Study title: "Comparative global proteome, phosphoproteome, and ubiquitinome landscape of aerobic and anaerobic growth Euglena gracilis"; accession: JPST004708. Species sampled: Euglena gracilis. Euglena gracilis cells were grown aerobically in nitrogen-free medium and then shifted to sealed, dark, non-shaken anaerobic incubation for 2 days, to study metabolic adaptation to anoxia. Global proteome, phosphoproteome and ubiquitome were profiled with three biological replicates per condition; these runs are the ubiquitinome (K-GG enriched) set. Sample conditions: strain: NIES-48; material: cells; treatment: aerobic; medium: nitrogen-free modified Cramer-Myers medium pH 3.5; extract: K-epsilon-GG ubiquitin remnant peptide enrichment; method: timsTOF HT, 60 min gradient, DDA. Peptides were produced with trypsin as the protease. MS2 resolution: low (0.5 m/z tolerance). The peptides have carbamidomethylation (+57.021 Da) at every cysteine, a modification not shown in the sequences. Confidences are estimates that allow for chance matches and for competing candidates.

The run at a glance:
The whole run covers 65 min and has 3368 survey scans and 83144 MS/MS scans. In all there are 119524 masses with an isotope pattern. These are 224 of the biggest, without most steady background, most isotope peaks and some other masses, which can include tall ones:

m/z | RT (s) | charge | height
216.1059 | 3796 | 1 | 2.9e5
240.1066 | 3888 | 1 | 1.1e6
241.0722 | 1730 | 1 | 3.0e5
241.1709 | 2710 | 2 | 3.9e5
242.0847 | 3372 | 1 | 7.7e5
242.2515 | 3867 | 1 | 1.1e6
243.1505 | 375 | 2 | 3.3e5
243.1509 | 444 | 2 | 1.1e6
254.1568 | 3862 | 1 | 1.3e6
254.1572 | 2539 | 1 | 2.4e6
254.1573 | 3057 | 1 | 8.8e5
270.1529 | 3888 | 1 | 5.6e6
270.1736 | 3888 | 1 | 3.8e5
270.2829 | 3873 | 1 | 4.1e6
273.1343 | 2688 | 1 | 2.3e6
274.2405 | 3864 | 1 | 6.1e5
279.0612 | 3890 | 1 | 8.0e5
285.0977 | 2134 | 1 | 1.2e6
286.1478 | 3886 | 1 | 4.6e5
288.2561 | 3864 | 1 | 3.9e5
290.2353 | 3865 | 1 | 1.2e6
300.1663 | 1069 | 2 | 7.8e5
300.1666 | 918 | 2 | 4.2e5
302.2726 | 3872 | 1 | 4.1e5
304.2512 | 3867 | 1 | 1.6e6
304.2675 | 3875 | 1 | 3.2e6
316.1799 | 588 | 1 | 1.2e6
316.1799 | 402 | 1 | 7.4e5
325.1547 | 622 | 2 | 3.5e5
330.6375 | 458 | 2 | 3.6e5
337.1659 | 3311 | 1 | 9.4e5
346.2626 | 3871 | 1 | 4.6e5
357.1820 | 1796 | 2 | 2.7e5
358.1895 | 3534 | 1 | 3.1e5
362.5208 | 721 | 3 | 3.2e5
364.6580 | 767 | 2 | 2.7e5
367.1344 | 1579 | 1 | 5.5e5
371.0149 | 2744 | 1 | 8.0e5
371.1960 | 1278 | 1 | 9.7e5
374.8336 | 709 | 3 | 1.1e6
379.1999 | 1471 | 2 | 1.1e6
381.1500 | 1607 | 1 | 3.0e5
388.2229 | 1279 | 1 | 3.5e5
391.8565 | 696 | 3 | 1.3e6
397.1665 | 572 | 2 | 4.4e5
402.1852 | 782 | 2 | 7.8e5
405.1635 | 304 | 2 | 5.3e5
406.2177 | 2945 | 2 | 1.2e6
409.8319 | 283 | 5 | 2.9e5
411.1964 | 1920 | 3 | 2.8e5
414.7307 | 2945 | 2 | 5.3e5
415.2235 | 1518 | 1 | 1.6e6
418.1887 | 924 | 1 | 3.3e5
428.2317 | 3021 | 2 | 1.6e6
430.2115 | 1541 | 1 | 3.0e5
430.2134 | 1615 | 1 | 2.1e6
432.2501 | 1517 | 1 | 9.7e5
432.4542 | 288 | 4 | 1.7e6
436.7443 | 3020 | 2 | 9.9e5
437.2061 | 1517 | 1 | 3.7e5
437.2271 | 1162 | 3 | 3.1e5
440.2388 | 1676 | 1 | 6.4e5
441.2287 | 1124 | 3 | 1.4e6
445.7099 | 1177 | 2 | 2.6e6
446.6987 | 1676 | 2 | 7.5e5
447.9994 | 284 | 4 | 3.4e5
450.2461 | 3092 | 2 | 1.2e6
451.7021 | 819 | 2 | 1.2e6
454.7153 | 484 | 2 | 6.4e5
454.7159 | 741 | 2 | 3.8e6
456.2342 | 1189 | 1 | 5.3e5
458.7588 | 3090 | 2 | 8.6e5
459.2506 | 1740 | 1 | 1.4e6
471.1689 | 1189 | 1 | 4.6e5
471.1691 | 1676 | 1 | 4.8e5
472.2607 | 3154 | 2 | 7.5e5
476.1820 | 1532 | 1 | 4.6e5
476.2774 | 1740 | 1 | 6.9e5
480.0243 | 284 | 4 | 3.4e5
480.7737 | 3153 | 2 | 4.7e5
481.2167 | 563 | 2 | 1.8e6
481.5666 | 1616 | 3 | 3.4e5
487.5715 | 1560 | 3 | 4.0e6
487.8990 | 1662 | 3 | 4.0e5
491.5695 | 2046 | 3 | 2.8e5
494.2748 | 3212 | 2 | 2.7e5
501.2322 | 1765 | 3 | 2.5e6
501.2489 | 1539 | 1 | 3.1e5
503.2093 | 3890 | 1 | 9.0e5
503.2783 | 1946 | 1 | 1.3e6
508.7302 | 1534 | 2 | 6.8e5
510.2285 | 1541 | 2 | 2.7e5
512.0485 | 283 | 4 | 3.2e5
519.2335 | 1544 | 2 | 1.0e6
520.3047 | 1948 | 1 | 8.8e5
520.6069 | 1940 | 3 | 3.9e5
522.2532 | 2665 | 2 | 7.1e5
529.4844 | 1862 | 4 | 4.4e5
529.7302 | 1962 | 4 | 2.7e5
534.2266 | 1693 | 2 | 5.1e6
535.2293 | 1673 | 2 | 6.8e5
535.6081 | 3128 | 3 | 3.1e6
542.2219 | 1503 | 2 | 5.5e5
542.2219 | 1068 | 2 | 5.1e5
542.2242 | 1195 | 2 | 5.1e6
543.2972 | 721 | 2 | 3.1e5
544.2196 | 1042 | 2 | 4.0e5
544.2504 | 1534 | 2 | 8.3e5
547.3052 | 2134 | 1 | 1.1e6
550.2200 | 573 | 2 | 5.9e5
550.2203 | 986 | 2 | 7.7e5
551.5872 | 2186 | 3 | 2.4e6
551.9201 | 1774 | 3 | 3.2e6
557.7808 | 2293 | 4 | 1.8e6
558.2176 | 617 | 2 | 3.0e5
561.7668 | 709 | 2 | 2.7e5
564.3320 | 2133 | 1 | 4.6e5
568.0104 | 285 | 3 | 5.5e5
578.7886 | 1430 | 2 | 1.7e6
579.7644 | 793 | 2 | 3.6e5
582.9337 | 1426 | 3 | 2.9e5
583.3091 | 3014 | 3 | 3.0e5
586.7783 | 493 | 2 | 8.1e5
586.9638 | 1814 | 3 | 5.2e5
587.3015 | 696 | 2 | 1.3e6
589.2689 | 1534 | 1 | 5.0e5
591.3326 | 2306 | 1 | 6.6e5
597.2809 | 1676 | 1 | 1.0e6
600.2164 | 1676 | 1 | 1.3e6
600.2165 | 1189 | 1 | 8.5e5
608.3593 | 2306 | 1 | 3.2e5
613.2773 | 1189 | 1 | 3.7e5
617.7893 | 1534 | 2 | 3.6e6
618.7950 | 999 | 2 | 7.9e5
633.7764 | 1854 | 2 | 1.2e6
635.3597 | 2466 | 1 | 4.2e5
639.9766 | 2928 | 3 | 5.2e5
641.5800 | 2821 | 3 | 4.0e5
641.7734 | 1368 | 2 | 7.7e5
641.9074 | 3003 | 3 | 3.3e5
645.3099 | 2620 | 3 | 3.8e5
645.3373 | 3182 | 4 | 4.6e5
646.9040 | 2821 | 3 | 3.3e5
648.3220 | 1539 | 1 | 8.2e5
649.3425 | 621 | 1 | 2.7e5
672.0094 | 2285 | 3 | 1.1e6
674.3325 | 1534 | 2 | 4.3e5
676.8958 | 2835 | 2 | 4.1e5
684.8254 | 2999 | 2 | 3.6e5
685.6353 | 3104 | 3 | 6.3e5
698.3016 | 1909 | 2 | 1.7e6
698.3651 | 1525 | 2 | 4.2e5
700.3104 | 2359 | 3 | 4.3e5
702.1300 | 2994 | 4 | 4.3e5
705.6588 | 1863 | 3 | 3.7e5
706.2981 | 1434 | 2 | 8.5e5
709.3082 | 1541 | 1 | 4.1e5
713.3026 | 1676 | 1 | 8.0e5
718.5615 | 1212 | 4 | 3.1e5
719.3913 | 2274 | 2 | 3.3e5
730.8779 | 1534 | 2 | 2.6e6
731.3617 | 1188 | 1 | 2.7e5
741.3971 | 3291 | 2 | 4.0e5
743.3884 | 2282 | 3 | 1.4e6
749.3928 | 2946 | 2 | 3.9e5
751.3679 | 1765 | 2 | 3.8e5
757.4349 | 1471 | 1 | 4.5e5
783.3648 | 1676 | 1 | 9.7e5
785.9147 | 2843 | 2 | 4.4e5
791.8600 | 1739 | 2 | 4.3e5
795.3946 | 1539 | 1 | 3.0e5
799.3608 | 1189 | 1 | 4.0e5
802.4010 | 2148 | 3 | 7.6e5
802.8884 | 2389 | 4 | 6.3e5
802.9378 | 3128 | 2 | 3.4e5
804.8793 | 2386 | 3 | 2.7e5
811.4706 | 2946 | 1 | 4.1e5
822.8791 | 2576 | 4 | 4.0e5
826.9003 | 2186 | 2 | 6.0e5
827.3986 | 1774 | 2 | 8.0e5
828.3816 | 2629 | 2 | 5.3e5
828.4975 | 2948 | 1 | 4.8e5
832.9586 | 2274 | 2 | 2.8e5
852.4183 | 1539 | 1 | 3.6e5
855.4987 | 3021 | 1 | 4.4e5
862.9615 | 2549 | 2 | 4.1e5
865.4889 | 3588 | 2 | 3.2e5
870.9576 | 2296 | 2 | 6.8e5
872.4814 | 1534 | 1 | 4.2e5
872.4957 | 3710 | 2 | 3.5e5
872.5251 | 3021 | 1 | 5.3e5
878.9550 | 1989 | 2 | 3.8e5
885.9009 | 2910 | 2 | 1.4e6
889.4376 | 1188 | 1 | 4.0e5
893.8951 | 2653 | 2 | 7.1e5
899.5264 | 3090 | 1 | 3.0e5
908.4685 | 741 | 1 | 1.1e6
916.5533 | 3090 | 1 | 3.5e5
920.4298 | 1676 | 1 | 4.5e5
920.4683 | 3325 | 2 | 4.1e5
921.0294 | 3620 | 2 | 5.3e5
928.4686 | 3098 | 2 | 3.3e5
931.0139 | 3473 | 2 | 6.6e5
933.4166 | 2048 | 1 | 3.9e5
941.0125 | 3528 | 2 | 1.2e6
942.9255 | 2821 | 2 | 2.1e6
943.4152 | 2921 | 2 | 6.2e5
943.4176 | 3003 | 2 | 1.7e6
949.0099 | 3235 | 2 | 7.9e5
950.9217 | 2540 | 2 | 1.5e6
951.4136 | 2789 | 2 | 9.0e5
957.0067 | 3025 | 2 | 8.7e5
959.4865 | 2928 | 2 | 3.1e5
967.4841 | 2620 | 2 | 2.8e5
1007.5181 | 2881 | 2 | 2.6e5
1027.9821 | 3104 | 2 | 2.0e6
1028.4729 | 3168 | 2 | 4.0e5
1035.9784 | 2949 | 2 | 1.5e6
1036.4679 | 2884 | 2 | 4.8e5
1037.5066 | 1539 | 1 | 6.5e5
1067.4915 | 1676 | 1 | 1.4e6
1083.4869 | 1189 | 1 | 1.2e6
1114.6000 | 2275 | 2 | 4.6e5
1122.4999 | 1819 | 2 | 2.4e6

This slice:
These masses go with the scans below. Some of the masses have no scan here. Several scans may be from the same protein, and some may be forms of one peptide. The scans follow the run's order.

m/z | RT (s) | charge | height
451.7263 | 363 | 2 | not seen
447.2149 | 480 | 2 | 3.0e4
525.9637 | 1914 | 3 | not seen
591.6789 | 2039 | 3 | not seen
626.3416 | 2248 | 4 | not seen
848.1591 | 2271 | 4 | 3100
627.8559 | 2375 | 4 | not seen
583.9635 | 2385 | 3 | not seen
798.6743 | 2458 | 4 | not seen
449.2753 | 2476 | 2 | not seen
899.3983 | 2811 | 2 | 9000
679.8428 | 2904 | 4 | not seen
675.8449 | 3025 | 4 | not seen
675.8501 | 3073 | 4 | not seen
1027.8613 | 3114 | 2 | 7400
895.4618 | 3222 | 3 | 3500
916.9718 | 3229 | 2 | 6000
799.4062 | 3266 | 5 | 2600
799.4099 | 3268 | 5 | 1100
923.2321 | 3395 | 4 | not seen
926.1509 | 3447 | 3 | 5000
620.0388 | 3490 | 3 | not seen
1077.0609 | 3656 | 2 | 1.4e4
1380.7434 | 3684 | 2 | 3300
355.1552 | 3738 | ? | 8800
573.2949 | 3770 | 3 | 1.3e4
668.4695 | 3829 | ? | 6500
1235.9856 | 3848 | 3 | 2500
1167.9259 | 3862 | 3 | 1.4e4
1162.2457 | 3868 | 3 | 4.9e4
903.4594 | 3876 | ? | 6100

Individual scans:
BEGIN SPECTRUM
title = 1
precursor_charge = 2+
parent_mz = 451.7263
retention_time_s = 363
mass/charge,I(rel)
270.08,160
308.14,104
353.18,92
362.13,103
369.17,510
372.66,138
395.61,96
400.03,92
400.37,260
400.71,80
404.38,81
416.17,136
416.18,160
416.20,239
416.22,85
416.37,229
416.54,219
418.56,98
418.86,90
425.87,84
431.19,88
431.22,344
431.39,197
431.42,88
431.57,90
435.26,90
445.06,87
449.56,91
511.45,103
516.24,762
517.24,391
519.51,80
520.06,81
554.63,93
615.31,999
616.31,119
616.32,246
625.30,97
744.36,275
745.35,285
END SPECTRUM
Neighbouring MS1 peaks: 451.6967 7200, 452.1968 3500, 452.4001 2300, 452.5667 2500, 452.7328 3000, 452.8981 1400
Ion assignments: 369.17 -> y3, 516.24 -> y4, 615.31 -> y5, 744.36 -> y6, 416.20 -> y7 2+, 270.08 -> b3-H2O, 616.31 -> y5 isotope
Peptide: ASEVFHGR
How sure: 99%
Competing matches: n/a
Protein: Chloroplast light-harvesting complex I protein (Lhca10, A8HPE4, Euglena gracilis)

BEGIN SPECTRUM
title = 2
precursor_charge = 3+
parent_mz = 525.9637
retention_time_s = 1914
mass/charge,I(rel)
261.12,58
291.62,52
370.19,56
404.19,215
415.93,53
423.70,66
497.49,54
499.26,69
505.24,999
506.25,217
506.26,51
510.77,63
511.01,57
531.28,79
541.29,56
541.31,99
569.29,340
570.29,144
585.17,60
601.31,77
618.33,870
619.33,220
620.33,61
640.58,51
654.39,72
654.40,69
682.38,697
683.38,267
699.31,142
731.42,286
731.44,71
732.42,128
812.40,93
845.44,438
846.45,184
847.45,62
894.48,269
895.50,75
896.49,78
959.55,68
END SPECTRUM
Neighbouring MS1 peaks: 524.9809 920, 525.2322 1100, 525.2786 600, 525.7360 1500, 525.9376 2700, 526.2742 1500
Ion assignments: 404.19 -> y4, 505.24 -> y5, 618.33 -> y6, 731.42 -> y7, 894.48 -> y8, 370.19 -> b3, 569.29 -> b5, 682.38 -> b6, 845.44 -> b7, 601.31 -> y6-NH3, 541.31 -> a5, 654.39 -> a6, 506.25 -> y5 isotope, 570.29 -> b5 isotope, 619.33 -> y6 isotope, 683.38 -> b6 isotope, 846.45 -> b7 isotope, 895.50 -> y8 isotope
Peptide: RVNQAIYLITTGAR
How sure: 99%
Competing matches: n/a
Protein: 40S small subunit ribosomal protein uS7 (A0A7L5NXW3, Euglena gracilis)

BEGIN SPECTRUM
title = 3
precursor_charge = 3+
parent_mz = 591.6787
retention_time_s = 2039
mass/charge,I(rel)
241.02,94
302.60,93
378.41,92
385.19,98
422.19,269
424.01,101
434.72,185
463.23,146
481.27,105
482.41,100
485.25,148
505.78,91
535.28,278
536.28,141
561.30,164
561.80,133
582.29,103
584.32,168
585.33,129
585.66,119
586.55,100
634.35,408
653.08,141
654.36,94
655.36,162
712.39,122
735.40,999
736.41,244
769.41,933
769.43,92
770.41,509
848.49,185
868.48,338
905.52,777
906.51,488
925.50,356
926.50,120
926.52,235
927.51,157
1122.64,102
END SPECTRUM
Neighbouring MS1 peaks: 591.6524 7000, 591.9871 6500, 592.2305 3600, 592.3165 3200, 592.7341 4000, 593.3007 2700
Ion assignments: 422.19 -> y4, 535.28 -> y5, 634.35 -> y6, 735.40 -> y7, 848.49 -> y8, 905.52 -> y9, 485.25 -> b4, 584.32 -> b5, 655.36 -> b6, 712.39 -> b7, 769.41 -> b8, 385.19 -> b8 2+, 868.48 -> b9, 434.72 -> b9 2+, 925.50 -> b10, 463.23 -> b10 2+, 1122.64 -> b12-NH3, 561.30 -> b12-H2O 2+, 585.66 -> p-H2O 3+, 736.41 -> y7 isotope, 906.51 -> y9 isotope, 926.50 -> b10 isotope
Peptide: RLQSVAGGVGLTVLSTSK
How sure: 99%
Competing matches: n/a
Protein: Small ribosomal subunit protein uS8c (rps8, P21508, Euglena gracilis)

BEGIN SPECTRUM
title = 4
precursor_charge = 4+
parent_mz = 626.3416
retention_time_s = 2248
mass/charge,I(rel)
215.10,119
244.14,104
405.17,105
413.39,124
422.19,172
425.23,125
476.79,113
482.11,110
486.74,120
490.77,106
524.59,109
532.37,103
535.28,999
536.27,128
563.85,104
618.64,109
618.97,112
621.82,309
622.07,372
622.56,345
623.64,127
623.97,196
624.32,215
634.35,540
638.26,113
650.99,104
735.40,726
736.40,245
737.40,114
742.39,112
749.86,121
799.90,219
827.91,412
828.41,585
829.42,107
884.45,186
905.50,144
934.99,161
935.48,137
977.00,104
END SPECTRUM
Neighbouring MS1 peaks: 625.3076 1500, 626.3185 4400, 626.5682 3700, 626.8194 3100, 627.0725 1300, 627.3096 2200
Relative to scan 3, the neutral mass is about 729.32 Da heavier. The peaks in common include scan 3's y4, y5, y6, y7 and y9. Shifted by that mass, divided by the ion's charge: scan 3's b8 2+ to 749.86 (b14 2+ here).
Ion assignments: 422.19 -> y4, 535.28 -> y5, 634.35 -> y6, 735.40 -> y7, 905.50 -> y9, 749.86 -> b14 2+, 828.41 -> b16 2+, 884.45 -> b17 2+, 934.99 -> b18 2+, 623.97 -> b18 3+, 405.17 -> y4-NH3, 799.90 -> b15 2+ or y17-H2O 2+, 622.07 -> p-H2O 4+, 536.27 -> y5 isotope, 736.40 -> y7 isotope
Peptide: TYSSYKRLQSVAGGVGLTVLSTSK
How sure: 90%
Competing matches: n/a
Protein: Small ribosomal subunit protein uS8c (rps8, P21508, Euglena gracilis)

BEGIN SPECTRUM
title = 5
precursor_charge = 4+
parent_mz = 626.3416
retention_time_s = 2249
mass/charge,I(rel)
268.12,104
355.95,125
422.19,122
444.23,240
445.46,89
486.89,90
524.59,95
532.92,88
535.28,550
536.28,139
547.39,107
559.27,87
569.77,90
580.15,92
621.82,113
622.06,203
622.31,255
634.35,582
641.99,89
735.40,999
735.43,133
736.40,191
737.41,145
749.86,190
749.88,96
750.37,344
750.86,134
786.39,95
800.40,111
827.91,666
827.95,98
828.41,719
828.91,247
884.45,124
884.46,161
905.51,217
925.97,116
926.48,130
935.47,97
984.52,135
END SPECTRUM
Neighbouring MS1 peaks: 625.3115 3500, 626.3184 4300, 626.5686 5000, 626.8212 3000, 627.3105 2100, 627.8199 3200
Same precursor as scan 4 and at about the same time. Recurring here: that scan's b16 2+, b17 2+, b18 2+, y4, y5, y6, y7 and y9.
Ion assignments: 422.19 -> y4, 535.28 -> y5, 268.12 -> y5 2+, 634.35 -> y6, 735.40 -> y7, 905.51 -> y9, 750.37 -> b14 2+, 828.41 -> b16 2+, 884.46 -> b17 2+, 935.47 -> b18 2+, 984.52 -> b19 2+, 786.39 -> b23 3+, 925.97 -> b18-H2O 2+, 622.06 -> p-H2O 4+, 536.28 -> y5 isotope
Peptide: TYSSYKRLQSVAGGVGLTVLSTSK
How sure: 90%
Competing matches: n/a
Protein: Small ribosomal subunit protein uS8c (rps8, P21508, Euglena gracilis)

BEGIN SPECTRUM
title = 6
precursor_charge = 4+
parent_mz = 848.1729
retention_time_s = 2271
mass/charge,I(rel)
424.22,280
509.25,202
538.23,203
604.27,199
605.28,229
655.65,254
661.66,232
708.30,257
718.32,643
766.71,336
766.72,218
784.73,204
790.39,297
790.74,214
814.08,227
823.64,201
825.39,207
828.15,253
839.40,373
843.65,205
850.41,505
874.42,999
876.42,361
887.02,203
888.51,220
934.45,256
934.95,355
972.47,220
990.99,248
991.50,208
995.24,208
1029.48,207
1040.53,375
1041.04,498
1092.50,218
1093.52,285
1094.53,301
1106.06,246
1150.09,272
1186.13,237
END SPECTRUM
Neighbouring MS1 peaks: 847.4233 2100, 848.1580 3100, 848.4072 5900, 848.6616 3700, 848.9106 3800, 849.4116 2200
Ion assignments: 790.39 -> y21 3+, 814.08 -> y22 3+, 766.71 -> b7, 850.41 -> b17 2+, 934.45 -> b19 2+, 991.50 -> b20 2+
Peptide: ALRLLQALAASVDMTSGPADSFNPCCPWKGR
How sure: 65%
Competing matches: n/a
Protein: Wax ester synthase/diacylglycerol acyltransferase (WSD4, A0A1E1GJE1, Euglena gracilis), if the peptide is right

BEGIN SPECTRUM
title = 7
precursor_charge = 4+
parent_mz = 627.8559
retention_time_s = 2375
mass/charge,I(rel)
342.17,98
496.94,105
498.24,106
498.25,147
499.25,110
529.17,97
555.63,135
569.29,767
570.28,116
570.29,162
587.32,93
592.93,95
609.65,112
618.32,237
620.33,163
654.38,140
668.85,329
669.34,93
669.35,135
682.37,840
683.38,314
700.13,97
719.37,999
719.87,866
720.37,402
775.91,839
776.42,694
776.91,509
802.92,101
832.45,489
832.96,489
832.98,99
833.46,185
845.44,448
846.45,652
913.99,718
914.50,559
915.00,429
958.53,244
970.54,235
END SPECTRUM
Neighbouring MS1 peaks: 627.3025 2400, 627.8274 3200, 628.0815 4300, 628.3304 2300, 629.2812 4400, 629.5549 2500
Compared with scan 2, the neutral mass is about 932.53 Da heavier. Shared peaks include that scan's b5, b6 and b7.
Ion assignments: 618.32 -> y11 2+, 668.85 -> y12 2+, 719.37 -> y13 2+, 775.91 -> y14 2+, 832.45 -> y15 2+, 555.63 -> y15 3+, 913.99 -> y16 2+, 970.54 -> y17 2+, 498.25 -> b4, 569.29 -> b5, 682.37 -> b6, 845.44 -> b7, 958.53 -> b8, 342.17 -> a3, 654.38 -> a6, 570.28 -> b5 isotope, 683.38 -> b6 isotope
Peptide: RVNQAIYLITTGAREASFRTIK
How sure: 90%
Competing matches: n/a
Protein: 40S small subunit ribosomal protein uS7 (A0A7L5NXW3, Euglena gracilis)

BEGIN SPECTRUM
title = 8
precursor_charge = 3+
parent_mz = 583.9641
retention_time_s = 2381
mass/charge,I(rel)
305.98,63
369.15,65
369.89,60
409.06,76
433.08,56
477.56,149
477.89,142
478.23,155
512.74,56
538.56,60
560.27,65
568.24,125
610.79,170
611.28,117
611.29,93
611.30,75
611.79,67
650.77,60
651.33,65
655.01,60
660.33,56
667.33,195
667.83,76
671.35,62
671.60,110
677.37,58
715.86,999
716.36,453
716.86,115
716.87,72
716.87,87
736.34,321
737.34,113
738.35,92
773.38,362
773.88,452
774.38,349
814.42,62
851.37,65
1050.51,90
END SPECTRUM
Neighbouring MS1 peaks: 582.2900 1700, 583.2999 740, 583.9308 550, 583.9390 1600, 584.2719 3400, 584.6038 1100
Ion assignments: 568.24 -> y4, 736.34 -> y6, 851.37 -> y7, 1050.51 -> y9, 610.79 -> y11 2+, 667.33 -> y12 2+, 715.86 -> y13 2+, 477.56 -> y13 3+, 773.88 -> y14 2+, 737.34 -> y6 isotope
Peptide: GFDPLGLAKDPATYER
How sure: 99%
Competing matches: n/a
Protein: Chloroplast light-harvesting complex I protein (Lhca10, A8HPE4, Euglena gracilis)

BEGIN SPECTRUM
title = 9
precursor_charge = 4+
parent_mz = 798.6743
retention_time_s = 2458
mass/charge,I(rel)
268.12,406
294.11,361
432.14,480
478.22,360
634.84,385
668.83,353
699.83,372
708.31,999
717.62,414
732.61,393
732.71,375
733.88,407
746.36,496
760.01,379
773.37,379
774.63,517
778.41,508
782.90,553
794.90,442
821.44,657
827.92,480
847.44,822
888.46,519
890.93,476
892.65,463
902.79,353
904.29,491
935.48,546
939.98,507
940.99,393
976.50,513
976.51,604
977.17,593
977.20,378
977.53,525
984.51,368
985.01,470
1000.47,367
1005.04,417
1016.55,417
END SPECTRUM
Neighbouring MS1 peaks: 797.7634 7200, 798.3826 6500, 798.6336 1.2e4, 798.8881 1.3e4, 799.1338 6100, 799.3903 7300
Relative to scan 5, the neutral mass is about 689.33 Da heavier. The peaks in common include that scan's b16 2+, b18 2+ and b19 2+.
Ion assignments: 708.31 -> y6, 847.44 -> y16 2+, 939.98 -> y19 2+, 827.92 -> b16 2+, 935.48 -> b18 2+, 985.01 -> b19 2+
Peptide: TYSSYKRLQSVAGGVGLTVLSTSKGLM[Oxidation]TDR
How sure: 90%
Competing matches: n/a
Protein: Small ribosomal subunit protein uS8c (rps8, P21508, Euglena gracilis)

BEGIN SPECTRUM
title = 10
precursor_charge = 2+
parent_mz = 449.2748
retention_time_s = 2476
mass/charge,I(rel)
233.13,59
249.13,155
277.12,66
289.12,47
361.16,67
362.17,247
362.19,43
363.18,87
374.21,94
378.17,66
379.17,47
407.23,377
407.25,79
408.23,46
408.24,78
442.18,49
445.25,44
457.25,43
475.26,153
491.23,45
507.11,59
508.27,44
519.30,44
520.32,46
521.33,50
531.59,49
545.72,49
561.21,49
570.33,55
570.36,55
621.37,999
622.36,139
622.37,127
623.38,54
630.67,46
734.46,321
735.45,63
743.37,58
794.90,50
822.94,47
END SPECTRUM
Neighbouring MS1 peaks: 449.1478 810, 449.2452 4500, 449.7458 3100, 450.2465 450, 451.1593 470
Ion assignments: 407.23 -> y3, 520.32 -> y4, 621.37 -> y5, 734.46 -> y6, 277.12 -> b2, 378.17 -> b3, 491.23 -> b4, 249.13 -> a2, 622.36 -> y5 isotope, 735.45 -> y6 isotope
Peptide: YITIFLK
How sure: 98%
Competing matches: n/a
Protein: Small ribosomal subunit protein uS8c (rps8, P21508, Euglena gracilis)

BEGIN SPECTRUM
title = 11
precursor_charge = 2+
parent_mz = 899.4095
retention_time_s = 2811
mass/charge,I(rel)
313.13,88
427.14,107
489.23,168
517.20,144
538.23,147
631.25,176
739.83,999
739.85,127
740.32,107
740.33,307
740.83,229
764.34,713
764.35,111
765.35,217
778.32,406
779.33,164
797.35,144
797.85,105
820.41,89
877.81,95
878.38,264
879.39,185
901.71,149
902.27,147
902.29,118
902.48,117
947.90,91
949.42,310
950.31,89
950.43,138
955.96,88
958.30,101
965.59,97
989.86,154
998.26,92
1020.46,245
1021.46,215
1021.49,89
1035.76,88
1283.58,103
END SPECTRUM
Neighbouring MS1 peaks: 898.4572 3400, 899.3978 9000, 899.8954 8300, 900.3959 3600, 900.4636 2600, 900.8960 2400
Ion assignments: 538.23 -> y4, 764.34 -> y6, 878.38 -> y7, 949.42 -> y8, 1020.46 -> y9, 739.83 -> y13 2+, 797.35 -> y14 2+, 631.25 -> b6, 778.32 -> b7, 902.29 -> b9-H2O, 779.33 -> b7 isotope, 879.39 -> y7 isotope, 950.31 -> y8 isotope
Peptide: GFDPVDFAANPESFER
How sure: 99%
Competing matches: n/a
Protein: Chloroplast light-harvesting complex I protein (Lhca10, A8HPE4, Euglena gracilis)

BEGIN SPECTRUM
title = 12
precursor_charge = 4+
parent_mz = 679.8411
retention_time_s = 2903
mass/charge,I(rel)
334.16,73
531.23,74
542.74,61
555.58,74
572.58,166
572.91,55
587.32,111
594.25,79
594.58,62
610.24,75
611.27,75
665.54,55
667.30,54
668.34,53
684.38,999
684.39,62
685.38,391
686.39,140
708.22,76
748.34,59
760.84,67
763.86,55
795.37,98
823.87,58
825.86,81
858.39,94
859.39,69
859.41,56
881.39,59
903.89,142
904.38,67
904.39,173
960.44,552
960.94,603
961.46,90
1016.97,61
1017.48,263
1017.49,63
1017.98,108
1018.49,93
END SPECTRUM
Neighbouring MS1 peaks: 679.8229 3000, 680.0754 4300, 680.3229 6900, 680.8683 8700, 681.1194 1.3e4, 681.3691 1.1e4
Ion assignments: 587.32 -> y5, 684.38 -> y6, 795.37 -> b15 2+, 823.87 -> b16 2+, 904.39 -> b17 2+, 960.94 -> b18 2+, 1017.48 -> b19 2+, 667.30 -> y6-NH3
Peptide: ASEVFHGRM[Oxidation]AM[Oxidation]LGVAGCLIPELLGR
How sure: 90%
Competing matches: n/a
Protein: Chloroplast light-harvesting complex I protein (Lhca10, A8HPE4, Euglena gracilis)

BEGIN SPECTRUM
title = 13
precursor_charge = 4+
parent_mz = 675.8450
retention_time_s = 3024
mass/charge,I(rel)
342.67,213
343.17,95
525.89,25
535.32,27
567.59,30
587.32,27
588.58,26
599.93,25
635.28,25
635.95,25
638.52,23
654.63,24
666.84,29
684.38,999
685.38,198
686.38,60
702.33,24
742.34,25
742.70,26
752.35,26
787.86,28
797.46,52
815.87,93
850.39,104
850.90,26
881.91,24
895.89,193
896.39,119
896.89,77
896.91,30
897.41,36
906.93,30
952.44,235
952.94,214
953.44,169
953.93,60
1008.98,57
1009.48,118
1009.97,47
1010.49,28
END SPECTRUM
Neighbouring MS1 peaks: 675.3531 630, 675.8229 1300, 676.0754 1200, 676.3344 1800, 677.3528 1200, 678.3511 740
Against scan 12, this peptide measures about 15.98 Da lighter. Recurring here: that scan's y5 and y6. Moved by the same mass, divided by the ion's charge: scan 12's b16 2+ to 815.87, b19 2+ to 1009.48.
Ion assignments: 587.32 -> y5, 684.38 -> y6, 342.67 -> y6 2+, 797.46 -> y7, 599.93 -> y11 2+, 702.33 -> b13 2+, 815.87 -> b16 2+, 895.89 -> b17 2+, 952.44 -> b18 2+, 1009.48 -> b19 2+, 685.38 -> y6 isotope
Peptide: ASEVFHGRMAM[Oxidation]LGVAGCLIPELLGR
How sure: 50%
Competing matches: ASEVFHGRM[Oxidation]AMLGVAGCLIPELLGR, probability 40%
Protein: Chloroplast light-harvesting complex I protein (Lhca10, A8HPE4, Euglena gracilis)

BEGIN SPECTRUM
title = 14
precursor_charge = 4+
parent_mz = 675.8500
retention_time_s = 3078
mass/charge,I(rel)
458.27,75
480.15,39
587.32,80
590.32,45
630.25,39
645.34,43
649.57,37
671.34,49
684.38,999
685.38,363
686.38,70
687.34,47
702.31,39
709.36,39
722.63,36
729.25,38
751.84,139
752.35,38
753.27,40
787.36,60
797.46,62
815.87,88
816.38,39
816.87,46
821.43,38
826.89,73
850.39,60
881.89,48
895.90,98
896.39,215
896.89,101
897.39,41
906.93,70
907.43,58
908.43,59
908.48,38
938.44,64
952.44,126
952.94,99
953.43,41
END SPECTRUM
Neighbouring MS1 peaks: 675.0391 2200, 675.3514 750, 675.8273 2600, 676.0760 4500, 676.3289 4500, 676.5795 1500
Against scan 12, the neutral mass is about 15.96 Da lighter. Shared peaks include that scan's y5 and y6. Moved by the same mass, divided by the ion's charge: that scan's b15 2+ to 787.36, b16 2+ to 815.87, b17 2+ to 896.39.
Ion assignments: 458.27 -> y4, 587.32 -> y5, 684.38 -> y6, 797.46 -> y7, 671.34 -> b6, 702.31 -> b13 2+, 751.84 -> b14 2+, 787.36 -> b15 2+, 815.87 -> b16 2+, 896.39 -> b17 2+, 952.44 -> b18 2+, 685.38 -> y6 isotope
Peptide: ASEVFHGRMAM[Oxidation]LGVAGCLIPELLGR
How sure: 55%
Competing matches: ASEVFHGRM[Oxidation]AMLGVAGCLIPELLGR, probability 40%
Protein: Chloroplast light-harvesting complex I protein (Lhca10, A8HPE4, Euglena gracilis)

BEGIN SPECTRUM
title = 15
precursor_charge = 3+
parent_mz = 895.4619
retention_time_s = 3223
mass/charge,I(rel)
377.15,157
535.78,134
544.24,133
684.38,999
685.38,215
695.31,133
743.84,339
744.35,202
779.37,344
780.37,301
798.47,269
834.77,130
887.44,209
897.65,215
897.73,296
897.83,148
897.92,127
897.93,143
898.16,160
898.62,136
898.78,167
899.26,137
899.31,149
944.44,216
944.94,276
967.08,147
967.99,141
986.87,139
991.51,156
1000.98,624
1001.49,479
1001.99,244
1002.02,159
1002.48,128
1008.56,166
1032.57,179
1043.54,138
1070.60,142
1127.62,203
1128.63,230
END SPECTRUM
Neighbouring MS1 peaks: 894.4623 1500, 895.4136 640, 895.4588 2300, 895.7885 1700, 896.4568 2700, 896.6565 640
Against scan 12, this peptide measures about 31.97 Da lighter. Shared peaks include that scan's y6. Shifted by that mass, divided by the ion's charge: scan 12's b15 2+ to 779.37, b18 2+ to 944.94.
Ion assignments: 684.38 -> y6, 1070.60 -> y9, 535.78 -> y9 2+, 1127.62 -> y10, 743.84 -> b14 2+, 779.37 -> b15 2+, 944.94 -> b18 2+, 1000.98 -> b19 2+, 685.38 -> y6 isotope
Peptide: ASEVFHGRMAMLGVAGCLIPELLGR
How sure: 90%
Competing matches: n/a
Protein: Chloroplast light-harvesting complex I protein (Lhca10, A8HPE4, Euglena gracilis)

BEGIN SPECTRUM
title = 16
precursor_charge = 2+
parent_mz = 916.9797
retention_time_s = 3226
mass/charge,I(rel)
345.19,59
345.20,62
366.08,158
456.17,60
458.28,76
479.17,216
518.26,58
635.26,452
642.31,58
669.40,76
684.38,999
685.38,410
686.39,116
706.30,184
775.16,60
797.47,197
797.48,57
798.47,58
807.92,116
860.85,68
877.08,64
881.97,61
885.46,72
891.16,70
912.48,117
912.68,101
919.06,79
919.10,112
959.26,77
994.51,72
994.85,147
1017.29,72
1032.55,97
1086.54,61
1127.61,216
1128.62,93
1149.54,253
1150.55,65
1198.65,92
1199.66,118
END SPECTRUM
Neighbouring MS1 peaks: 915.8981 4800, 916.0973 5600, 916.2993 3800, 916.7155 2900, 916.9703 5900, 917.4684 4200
Ion assignments: 345.20 -> y3, 458.28 -> y4, 684.38 -> y6, 797.47 -> y7, 1127.61 -> y10, 1198.65 -> y11, 807.92 -> y15 2+, 366.08 -> b3, 479.17 -> b4, 635.26 -> b6, 706.30 -> b7, 1149.54 -> b11, 518.26 -> b5-H2O, 685.38 -> y6 isotope, 1128.62 -> y10 isotope, 1150.55 -> b11 isotope
Peptide: M[Oxidation]AM[Oxidation]LGVAGCLIPELLGR
How sure: 99%
Competing matches: n/a
Protein: Chloroplast light-harvesting complex I protein (Lhca10, A8HPE4, Euglena gracilis)

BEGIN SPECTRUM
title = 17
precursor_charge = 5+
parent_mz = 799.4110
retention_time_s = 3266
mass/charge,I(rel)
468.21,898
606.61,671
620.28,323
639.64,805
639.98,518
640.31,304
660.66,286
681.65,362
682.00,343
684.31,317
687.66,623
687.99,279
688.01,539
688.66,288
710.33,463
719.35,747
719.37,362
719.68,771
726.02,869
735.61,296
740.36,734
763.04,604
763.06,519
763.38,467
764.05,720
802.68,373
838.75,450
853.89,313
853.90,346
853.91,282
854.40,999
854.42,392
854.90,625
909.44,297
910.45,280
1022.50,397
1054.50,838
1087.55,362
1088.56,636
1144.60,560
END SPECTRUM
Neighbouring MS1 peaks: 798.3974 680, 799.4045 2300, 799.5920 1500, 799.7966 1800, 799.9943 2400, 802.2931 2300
Ion assignments: 740.36 -> y6, 1054.50 -> y9, 853.91 -> y15 2+, 1088.56 -> y20 2+, 687.99 -> b19 3+, 1087.55 -> b20 2+, 1144.60 -> b21 2+, 909.44 -> b16 2+ or y7-NH3
Peptide: MRSSEVFHSRLAM[Oxidation]LGVVGSLIPELQGQGAWYTLSEK
How sure: 60%
Competing matches: M[Oxidation]RSSEVFHSRLAMLGVVGSLIPELQGQGAWYTLSEK, probability 30%
Protein: Chloroplast light-harvesting complex I protein (Lhca10, A8HPE4, Euglena gracilis)

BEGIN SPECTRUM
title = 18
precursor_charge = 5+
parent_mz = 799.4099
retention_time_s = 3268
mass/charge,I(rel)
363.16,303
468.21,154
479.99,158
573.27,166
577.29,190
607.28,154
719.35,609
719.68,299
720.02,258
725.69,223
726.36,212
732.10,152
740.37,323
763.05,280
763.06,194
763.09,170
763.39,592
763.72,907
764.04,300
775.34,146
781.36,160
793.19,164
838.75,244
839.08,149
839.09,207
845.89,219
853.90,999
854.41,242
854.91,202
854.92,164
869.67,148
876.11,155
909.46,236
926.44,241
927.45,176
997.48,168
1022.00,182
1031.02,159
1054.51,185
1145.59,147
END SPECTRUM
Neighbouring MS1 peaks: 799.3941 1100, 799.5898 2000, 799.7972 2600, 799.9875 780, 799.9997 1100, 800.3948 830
Ion assignments: 363.16 -> y3, 577.29 -> y5, 740.37 -> y6, 926.44 -> y7, 997.48 -> y8, 1054.51 -> y9, 853.90 -> y15 2+, 607.28 -> b5, 775.34 -> b13 2+, 1031.02 -> b19 2+, 725.69 -> b20 3+, 763.39 -> b21 3+, 838.75 -> b23 3+, 1022.00 -> b19-H2O 2+, 909.46 -> y7-NH3 or b16 2+, 927.45 -> y7 isotope
Peptide: M[Oxidation]RSSEVFHSRLAMLGVVGSLIPELQGQGAWYTLSEK
How sure: 45%
Competing matches: MRSSEVFHSRLAM[Oxidation]LGVVGSLIPELQGQGAWYTLSEK, probability 45%
Protein: Chloroplast light-harvesting complex I protein (Lhca10, A8HPE4, Euglena gracilis)

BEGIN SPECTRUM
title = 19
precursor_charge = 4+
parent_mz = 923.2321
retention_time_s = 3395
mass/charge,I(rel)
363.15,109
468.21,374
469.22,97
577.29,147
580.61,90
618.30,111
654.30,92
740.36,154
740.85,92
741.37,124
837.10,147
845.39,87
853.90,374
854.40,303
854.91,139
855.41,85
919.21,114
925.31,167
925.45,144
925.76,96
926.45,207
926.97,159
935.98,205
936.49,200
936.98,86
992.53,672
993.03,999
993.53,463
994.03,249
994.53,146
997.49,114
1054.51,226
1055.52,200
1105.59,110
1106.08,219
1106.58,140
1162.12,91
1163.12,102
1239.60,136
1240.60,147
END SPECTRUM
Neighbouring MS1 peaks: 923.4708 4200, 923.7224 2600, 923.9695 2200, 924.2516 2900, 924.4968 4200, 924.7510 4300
Ion assignments: 363.15 -> y3, 577.29 -> y5, 740.36 -> y6, 926.45 -> y7, 997.49 -> y8, 1054.51 -> y9, 1239.60 -> y11, 740.85 -> y13 2+, 853.90 -> y15 2+, 935.98 -> b18 2+, 993.03 -> b19 2+, 1106.08 -> b21 2+, 1162.12 -> b22 2+, 837.10 -> b24 3+, 926.97 -> b18-H2O 2+
Peptide: SSEVFHSRLAMLGVVGSLIPELQGQGAWYTLSEK
How sure: 90%
Competing matches: n/a
Protein: Chloroplast light-harvesting complex I protein (Lhca10, A8HPE4, Euglena gracilis)

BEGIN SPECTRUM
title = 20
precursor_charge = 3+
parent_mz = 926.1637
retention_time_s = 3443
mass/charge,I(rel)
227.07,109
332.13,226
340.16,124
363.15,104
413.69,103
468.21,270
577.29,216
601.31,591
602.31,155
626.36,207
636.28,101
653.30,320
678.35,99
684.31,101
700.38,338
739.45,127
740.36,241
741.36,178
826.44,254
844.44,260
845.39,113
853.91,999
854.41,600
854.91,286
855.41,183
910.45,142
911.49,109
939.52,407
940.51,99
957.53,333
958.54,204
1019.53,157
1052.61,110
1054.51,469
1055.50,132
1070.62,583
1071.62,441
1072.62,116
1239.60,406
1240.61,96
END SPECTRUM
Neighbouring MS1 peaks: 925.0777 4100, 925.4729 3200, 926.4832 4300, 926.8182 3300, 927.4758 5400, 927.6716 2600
Relative to scan 19, the neutral mass is about 913.43 Da lighter. Shared peaks include that scan's y3, y5, y6, y9, y11 and y15 2+.
Ion assignments: 363.15 -> y3, 577.29 -> y5, 740.36 -> y6, 1054.51 -> y9, 1239.60 -> y11, 684.31 -> y12 2+, 853.91 -> y15 2+, 910.45 -> y16 2+, 332.13 -> b3, 601.31 -> b6, 700.38 -> b7, 844.44 -> b9, 957.53 -> b10, 1070.62 -> b11, 1019.53 -> b20 2+, 739.45 -> b8-H2O, 826.44 -> b9-H2O, 939.52 -> b10-H2O, 1052.61 -> b11-H2O, 602.31 -> b6 isotope, 845.39 -> b9 isotope, 940.51 -> b10-H2O isotope, 958.54 -> b10 isotope, 1055.50 -> y9 isotope, 1071.62 -> b11 isotope, 1240.61 -> y11 isotope
Peptide: LAM[Oxidation]LGVVGSLIPELQGQGAWYTLSEK
How sure: 99%
Competing matches: n/a
Protein: Chloroplast light-harvesting complex I protein (Lhca10, A8HPE4, Euglena gracilis)

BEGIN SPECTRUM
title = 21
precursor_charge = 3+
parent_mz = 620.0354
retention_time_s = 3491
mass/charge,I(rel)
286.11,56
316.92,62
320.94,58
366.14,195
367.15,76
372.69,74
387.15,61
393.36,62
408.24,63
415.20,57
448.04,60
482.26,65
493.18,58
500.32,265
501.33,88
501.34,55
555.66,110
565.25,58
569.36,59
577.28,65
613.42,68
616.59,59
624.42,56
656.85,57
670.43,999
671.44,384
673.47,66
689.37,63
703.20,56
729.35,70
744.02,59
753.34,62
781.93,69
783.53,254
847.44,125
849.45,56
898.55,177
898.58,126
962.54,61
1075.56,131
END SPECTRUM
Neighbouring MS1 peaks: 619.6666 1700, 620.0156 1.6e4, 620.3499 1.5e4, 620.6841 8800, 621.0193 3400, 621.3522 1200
Ion assignments: 387.15 -> y3, 500.32 -> y4, 613.42 -> y5, 670.43 -> y6, 783.53 -> y7, 898.55 -> y8, 366.14 -> b3, 689.37 -> b6, 847.44 -> b8, 1075.56 -> b10, 415.20 -> b8-H2O 2+, 501.33 -> y4 isotope, 671.44 -> y6 isotope
Peptide: DHIPILTGLDIGIILVR
How sure: 99%
Competing matches: n/a
Protein: ATP synthase epsilon chain, chloroplastic (atpE, P31477, Euglena gracilis)

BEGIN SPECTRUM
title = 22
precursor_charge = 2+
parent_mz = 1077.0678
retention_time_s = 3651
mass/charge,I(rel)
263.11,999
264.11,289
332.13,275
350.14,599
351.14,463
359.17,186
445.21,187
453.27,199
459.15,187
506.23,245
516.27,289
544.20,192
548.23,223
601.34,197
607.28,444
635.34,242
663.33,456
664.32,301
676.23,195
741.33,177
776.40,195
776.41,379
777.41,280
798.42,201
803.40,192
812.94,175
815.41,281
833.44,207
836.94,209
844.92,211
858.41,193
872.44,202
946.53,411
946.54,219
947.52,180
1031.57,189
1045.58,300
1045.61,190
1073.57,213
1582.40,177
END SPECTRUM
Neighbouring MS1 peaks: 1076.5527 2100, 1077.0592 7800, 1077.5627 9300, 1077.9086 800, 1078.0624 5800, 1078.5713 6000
Ion assignments: 263.11 -> y2, 350.14 -> y3, 506.23 -> y5, 607.28 -> y6, 332.13 -> b3, 445.21 -> b4, 516.27 -> b5, 663.33 -> b6, 776.41 -> b7, 833.44 -> b8, 946.53 -> b9, 1045.58 -> b10, 815.41 -> b8-H2O, 635.34 -> a6
Peptide: LAM[Oxidation]IAFLGLVSQANTTGVSPF
How sure: 99%
Competing matches: n/a
Protein: Chloroplast light-harvesting complex I protein (Lhca10, A8HPE4, Euglena gracilis)

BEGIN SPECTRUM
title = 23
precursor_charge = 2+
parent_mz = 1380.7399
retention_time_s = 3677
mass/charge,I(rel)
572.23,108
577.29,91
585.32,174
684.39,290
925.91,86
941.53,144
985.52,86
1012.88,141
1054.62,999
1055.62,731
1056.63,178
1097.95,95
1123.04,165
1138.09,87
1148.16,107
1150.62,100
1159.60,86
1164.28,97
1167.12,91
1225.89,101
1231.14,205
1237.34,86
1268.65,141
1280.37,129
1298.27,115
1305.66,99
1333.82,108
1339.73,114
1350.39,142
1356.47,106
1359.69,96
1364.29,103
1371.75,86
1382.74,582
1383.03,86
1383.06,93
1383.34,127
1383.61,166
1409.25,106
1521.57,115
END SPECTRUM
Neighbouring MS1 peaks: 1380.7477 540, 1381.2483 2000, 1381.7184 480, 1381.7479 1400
Relative to scan 20, this peptide measures about 16.00 Da lighter. Recurring here: scan 20's y5. Shifted by that mass: that scan's b6 to 585.32, b7 to 684.39, b10 to 941.53, b11 to 1054.62.
Ion assignments: 577.29 -> y5, 1138.09 -> y21 2+, 585.32 -> b6, 684.39 -> b7, 941.53 -> b10, 1054.62 -> b11, 1371.75 -> p-H2O 2+, 1055.62 -> b11 isotope
Peptide: LAMLGVVGSLIPELQGQGAWYTLSEK
How sure: 90%
Competing matches: n/a
Protein: Chloroplast light-harvesting complex I protein (Lhca10, A8HPE4, Euglena gracilis)

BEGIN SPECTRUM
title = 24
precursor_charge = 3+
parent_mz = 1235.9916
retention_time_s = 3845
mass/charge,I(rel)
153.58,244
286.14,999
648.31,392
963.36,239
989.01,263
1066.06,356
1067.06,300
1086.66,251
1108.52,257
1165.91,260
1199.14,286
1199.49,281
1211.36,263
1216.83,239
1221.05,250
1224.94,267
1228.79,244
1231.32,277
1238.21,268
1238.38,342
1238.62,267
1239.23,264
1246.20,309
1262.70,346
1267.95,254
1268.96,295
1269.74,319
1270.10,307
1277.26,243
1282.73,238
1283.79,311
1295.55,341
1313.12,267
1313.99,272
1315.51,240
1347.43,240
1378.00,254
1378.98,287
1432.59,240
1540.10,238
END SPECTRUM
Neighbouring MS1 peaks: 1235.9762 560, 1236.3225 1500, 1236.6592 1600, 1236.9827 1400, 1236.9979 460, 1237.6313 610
Ion assignments: 286.14 -> y3, 648.31 -> y7, 1066.06 -> b21 2+, 1295.55 -> b25 2+, 1086.66 -> b10-NH3
Peptide: NGRLAM[Oxidation]IAFLGLVSQANTTGVSPFQNLAAVFGASPVA
How sure: 60%
Competing matches: n/a
Protein: Chloroplast light-harvesting complex I protein (Lhca10, A8HPE4, Euglena gracilis), if the peptide is right

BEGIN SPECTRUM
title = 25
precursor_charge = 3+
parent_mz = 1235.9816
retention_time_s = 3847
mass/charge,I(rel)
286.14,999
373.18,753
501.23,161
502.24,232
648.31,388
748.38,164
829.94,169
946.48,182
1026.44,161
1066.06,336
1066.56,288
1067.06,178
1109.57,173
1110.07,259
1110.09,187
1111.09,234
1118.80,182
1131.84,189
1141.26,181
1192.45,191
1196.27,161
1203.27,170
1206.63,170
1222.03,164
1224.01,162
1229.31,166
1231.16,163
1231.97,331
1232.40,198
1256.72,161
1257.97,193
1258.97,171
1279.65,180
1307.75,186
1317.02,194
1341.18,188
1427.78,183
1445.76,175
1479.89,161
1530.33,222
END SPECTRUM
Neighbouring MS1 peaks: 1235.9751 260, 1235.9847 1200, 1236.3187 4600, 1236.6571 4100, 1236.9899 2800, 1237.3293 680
Ion assignments: 286.14 -> y3, 373.18 -> y4, 501.23 -> y6, 648.31 -> y7, 829.94 -> b16 2+, 1066.06 -> b21 2+, 1110.07 -> b22 2+, 1231.97 -> b24 2+, 1256.72 -> b12-NH3
Peptide: NGRLAM[Oxidation]IAFLGLVSQANTTGVSPFQNLAAVFGASPVA
How sure: 90%
Competing matches: n/a
Protein: Chloroplast light-harvesting complex I protein (Lhca10, A8HPE4, Euglena gracilis)

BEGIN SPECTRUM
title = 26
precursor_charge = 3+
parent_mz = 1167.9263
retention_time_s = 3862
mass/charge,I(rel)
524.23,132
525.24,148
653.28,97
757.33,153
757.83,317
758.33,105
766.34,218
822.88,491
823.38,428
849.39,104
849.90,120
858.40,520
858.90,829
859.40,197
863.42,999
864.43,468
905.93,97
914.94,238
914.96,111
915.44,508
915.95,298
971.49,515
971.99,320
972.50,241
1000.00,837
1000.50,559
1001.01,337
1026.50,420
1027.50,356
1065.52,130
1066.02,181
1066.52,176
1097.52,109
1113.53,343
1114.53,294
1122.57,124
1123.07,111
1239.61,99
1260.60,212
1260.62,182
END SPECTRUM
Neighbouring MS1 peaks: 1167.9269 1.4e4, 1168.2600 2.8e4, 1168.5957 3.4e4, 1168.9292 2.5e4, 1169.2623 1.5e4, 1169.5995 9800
Ion assignments: 524.23 -> y3, 653.28 -> y4, 766.34 -> y5, 863.42 -> y6, 1026.50 -> y7, 1113.53 -> y8, 1260.60 -> y9, 822.88 -> b16 2+, 858.40 -> b17 2+, 914.94 -> b18 2+, 971.49 -> b19 2+, 1000.00 -> b20 2+, 1065.52 -> b21 2+, 864.43 -> y6 isotope, 1114.53 -> y8 isotope
Peptide: QFGPGPNGEVIGFTELALIGMLFSYPLEYWR
How sure: 60%
Competing matches: n/a
Protein: Chloroplast light-harvesting complex I protein (Lhca10, A8HPE4, Euglena gracilis), if the peptide is right

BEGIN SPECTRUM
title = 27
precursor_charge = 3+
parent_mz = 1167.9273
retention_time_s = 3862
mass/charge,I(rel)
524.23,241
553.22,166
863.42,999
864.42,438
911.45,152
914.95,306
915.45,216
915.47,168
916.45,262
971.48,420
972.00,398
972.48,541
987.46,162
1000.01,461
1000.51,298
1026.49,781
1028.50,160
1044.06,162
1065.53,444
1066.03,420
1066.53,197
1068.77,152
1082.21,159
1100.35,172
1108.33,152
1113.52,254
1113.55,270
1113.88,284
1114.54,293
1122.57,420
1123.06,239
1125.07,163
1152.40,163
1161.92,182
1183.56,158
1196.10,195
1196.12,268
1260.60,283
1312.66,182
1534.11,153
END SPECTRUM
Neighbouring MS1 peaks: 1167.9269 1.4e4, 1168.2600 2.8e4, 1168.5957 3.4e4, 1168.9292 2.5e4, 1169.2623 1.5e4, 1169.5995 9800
Ion assignments: 524.23 -> y3, 863.42 -> y6, 1026.49 -> y7, 1113.55 -> y8, 1260.60 -> y9, 914.95 -> b18 2+, 971.48 -> b19 2+, 1000.01 -> b20 2+, 1065.53 -> b21 2+, 1161.92 -> p-H2O 3+, 864.42 -> y6 isotope
Peptide: QFGPGPNGEVIGFTELALIGMLFSYPLEYWR
How sure: 60%
Competing matches: n/a
Protein: Chloroplast light-harvesting complex I protein (Lhca10, A8HPE4, Euglena gracilis), if the peptide is right

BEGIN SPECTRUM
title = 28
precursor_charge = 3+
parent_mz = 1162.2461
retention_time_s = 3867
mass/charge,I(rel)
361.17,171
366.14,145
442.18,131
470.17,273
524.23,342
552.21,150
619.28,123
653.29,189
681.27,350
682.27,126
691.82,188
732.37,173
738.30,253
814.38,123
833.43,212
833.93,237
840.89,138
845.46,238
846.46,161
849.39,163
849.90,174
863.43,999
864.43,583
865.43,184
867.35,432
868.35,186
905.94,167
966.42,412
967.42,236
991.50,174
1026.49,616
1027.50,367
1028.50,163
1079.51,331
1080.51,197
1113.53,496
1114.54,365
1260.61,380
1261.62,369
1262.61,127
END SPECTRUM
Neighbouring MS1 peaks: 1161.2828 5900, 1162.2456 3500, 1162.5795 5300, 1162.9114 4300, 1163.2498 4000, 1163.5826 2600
Ion assignments: 361.17 -> y2, 524.23 -> y3, 653.29 -> y4, 863.43 -> y6, 1026.49 -> y7, 1113.53 -> y8, 1260.61 -> y9, 470.17 -> b5, 681.27 -> b7, 738.30 -> b8, 867.35 -> b9, 966.42 -> b10, 1079.51 -> b11, 814.38 -> b16 2+, 849.90 -> b17 2+, 905.94 -> b18 2+, 991.50 -> b20 2+, 845.46 -> y6-H2O, 442.18 -> a5, 682.27 -> b7 isotope, 846.46 -> y6-H2O isotope, 864.43 -> y6 isotope, 868.35 -> b9 isotope, 967.42 -> b10 isotope, 1027.50 -> y7 isotope, 1080.51 -> b11 isotope, 1114.54 -> y8 isotope, 1261.62 -> y9 isotope
Peptide: [Gln->pyro-Glu]-QFGPGPNGEVIGFTELALIGMLFSYPLEYWR
How sure: 90%
Competing matches: n/a
Protein: Chloroplast light-harvesting complex I protein (Lhca10, A8HPE4, Euglena gracilis)

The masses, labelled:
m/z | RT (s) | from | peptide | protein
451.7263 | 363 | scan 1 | ASEVFHGR | Lhca10
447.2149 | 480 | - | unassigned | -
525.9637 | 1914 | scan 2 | RVNQAIYLITTGAR | 40S small subunit ribosomal protein uS7 (A0A7L5NXW3)
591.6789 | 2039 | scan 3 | RLQSVAGGVGLTVLSTSK | rps8
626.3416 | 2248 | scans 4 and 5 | TYSSYKRLQSVAGGVGLTVLSTSK | rps8
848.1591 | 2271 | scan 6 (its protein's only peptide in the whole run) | ALRLLQALAASVDMTSGPADSFNPCCPWKGR (uncertain) | WSD4, if the peptide is right (rests on one peptide)
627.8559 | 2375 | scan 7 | RVNQAIYLITTGAREASFRTIK | 40S small subunit ribosomal protein uS7 (A0A7L5NXW3)
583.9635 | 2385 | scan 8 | GFDPLGLAKDPATYER | Lhca10
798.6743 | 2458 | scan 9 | TYSSYKRLQSVAGGVGLTVLSTSKGLM[Oxidation]TDR | rps8
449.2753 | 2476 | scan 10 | YITIFLK | rps8
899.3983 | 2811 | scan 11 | GFDPVDFAANPESFER | Lhca10
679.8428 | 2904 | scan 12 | ASEVFHGRM[Oxidation]AM[Oxidation]LGVAGCLIPELLGR | Lhca10
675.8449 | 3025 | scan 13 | ASEVFHGRMAM[Oxidation]LGVAGCLIPELLGR (site uncertain) | Lhca10
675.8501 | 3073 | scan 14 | ASEVFHGRMAM[Oxidation]LGVAGCLIPELLGR (site uncertain) | Lhca10
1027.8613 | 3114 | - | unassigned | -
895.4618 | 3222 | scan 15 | ASEVFHGRMAMLGVAGCLIPELLGR | Lhca10
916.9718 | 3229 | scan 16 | M[Oxidation]AM[Oxidation]LGVAGCLIPELLGR | Lhca10
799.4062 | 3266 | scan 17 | MRSSEVFHSRLAM[Oxidation]LGVVGSLIPELQGQGAWYTLSEK (site uncertain) | Lhca10
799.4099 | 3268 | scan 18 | M[Oxidation]RSSEVFHSRLAMLGVVGSLIPELQGQGAWYTLSEK (site uncertain) | Lhca10
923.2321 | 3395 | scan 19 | SSEVFHSRLAMLGVVGSLIPELQGQGAWYTLSEK | Lhca10
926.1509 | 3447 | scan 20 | LAM[Oxidation]LGVVGSLIPELQGQGAWYTLSEK | Lhca10
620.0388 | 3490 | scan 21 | DHIPILTGLDIGIILVR | atpE
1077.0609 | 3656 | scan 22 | LAM[Oxidation]IAFLGLVSQANTTGVSPF | Lhca10
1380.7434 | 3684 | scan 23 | LAMLGVVGSLIPELQGQGAWYTLSEK | Lhca10
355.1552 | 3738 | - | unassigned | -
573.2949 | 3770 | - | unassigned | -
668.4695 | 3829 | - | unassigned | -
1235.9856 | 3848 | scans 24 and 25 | NGRLAM[Oxidation]IAFLGLVSQANTTGVSPFQNLAAVFGASPVA | Lhca10
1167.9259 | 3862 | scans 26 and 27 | QFGPGPNGEVIGFTELALIGMLFSYPLEYWR (uncertain) | Lhca10, if the peptide is right
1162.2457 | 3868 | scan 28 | [Gln->pyro-Glu]-QFGPGPNGEVIGFTELALIGMLFSYPLEYWR | Lhca10
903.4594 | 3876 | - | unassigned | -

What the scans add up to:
- Scans 1, 8, 11, 12, 13, 14, 15, 16, 17, 18, 19, 20, 22, 23, 25 and 28: 11 peptides of Chloroplast light-harvesting complex I protein (Lhca10, A8HPE4, Euglena gracilis). These scans cover residues 25-61, 92-174, 275-290 and 293-317 of its 786 residues. Scans 24, 26 and 27 may belong here too.
- Scans 2 and 7: 2 peptides of 40S small subunit ribosomal protein uS7 (A0A7L5NXW3, Euglena gracilis). These scans cover residues 132-153 of its 190 residues.
- Scans 3, 4, 5, 9 and 10: 4 peptides of Small ribosomal subunit protein uS8c (rps8, P21508, Euglena gracilis). These scans cover residues 66-72 and 95-124 of its 140 residues.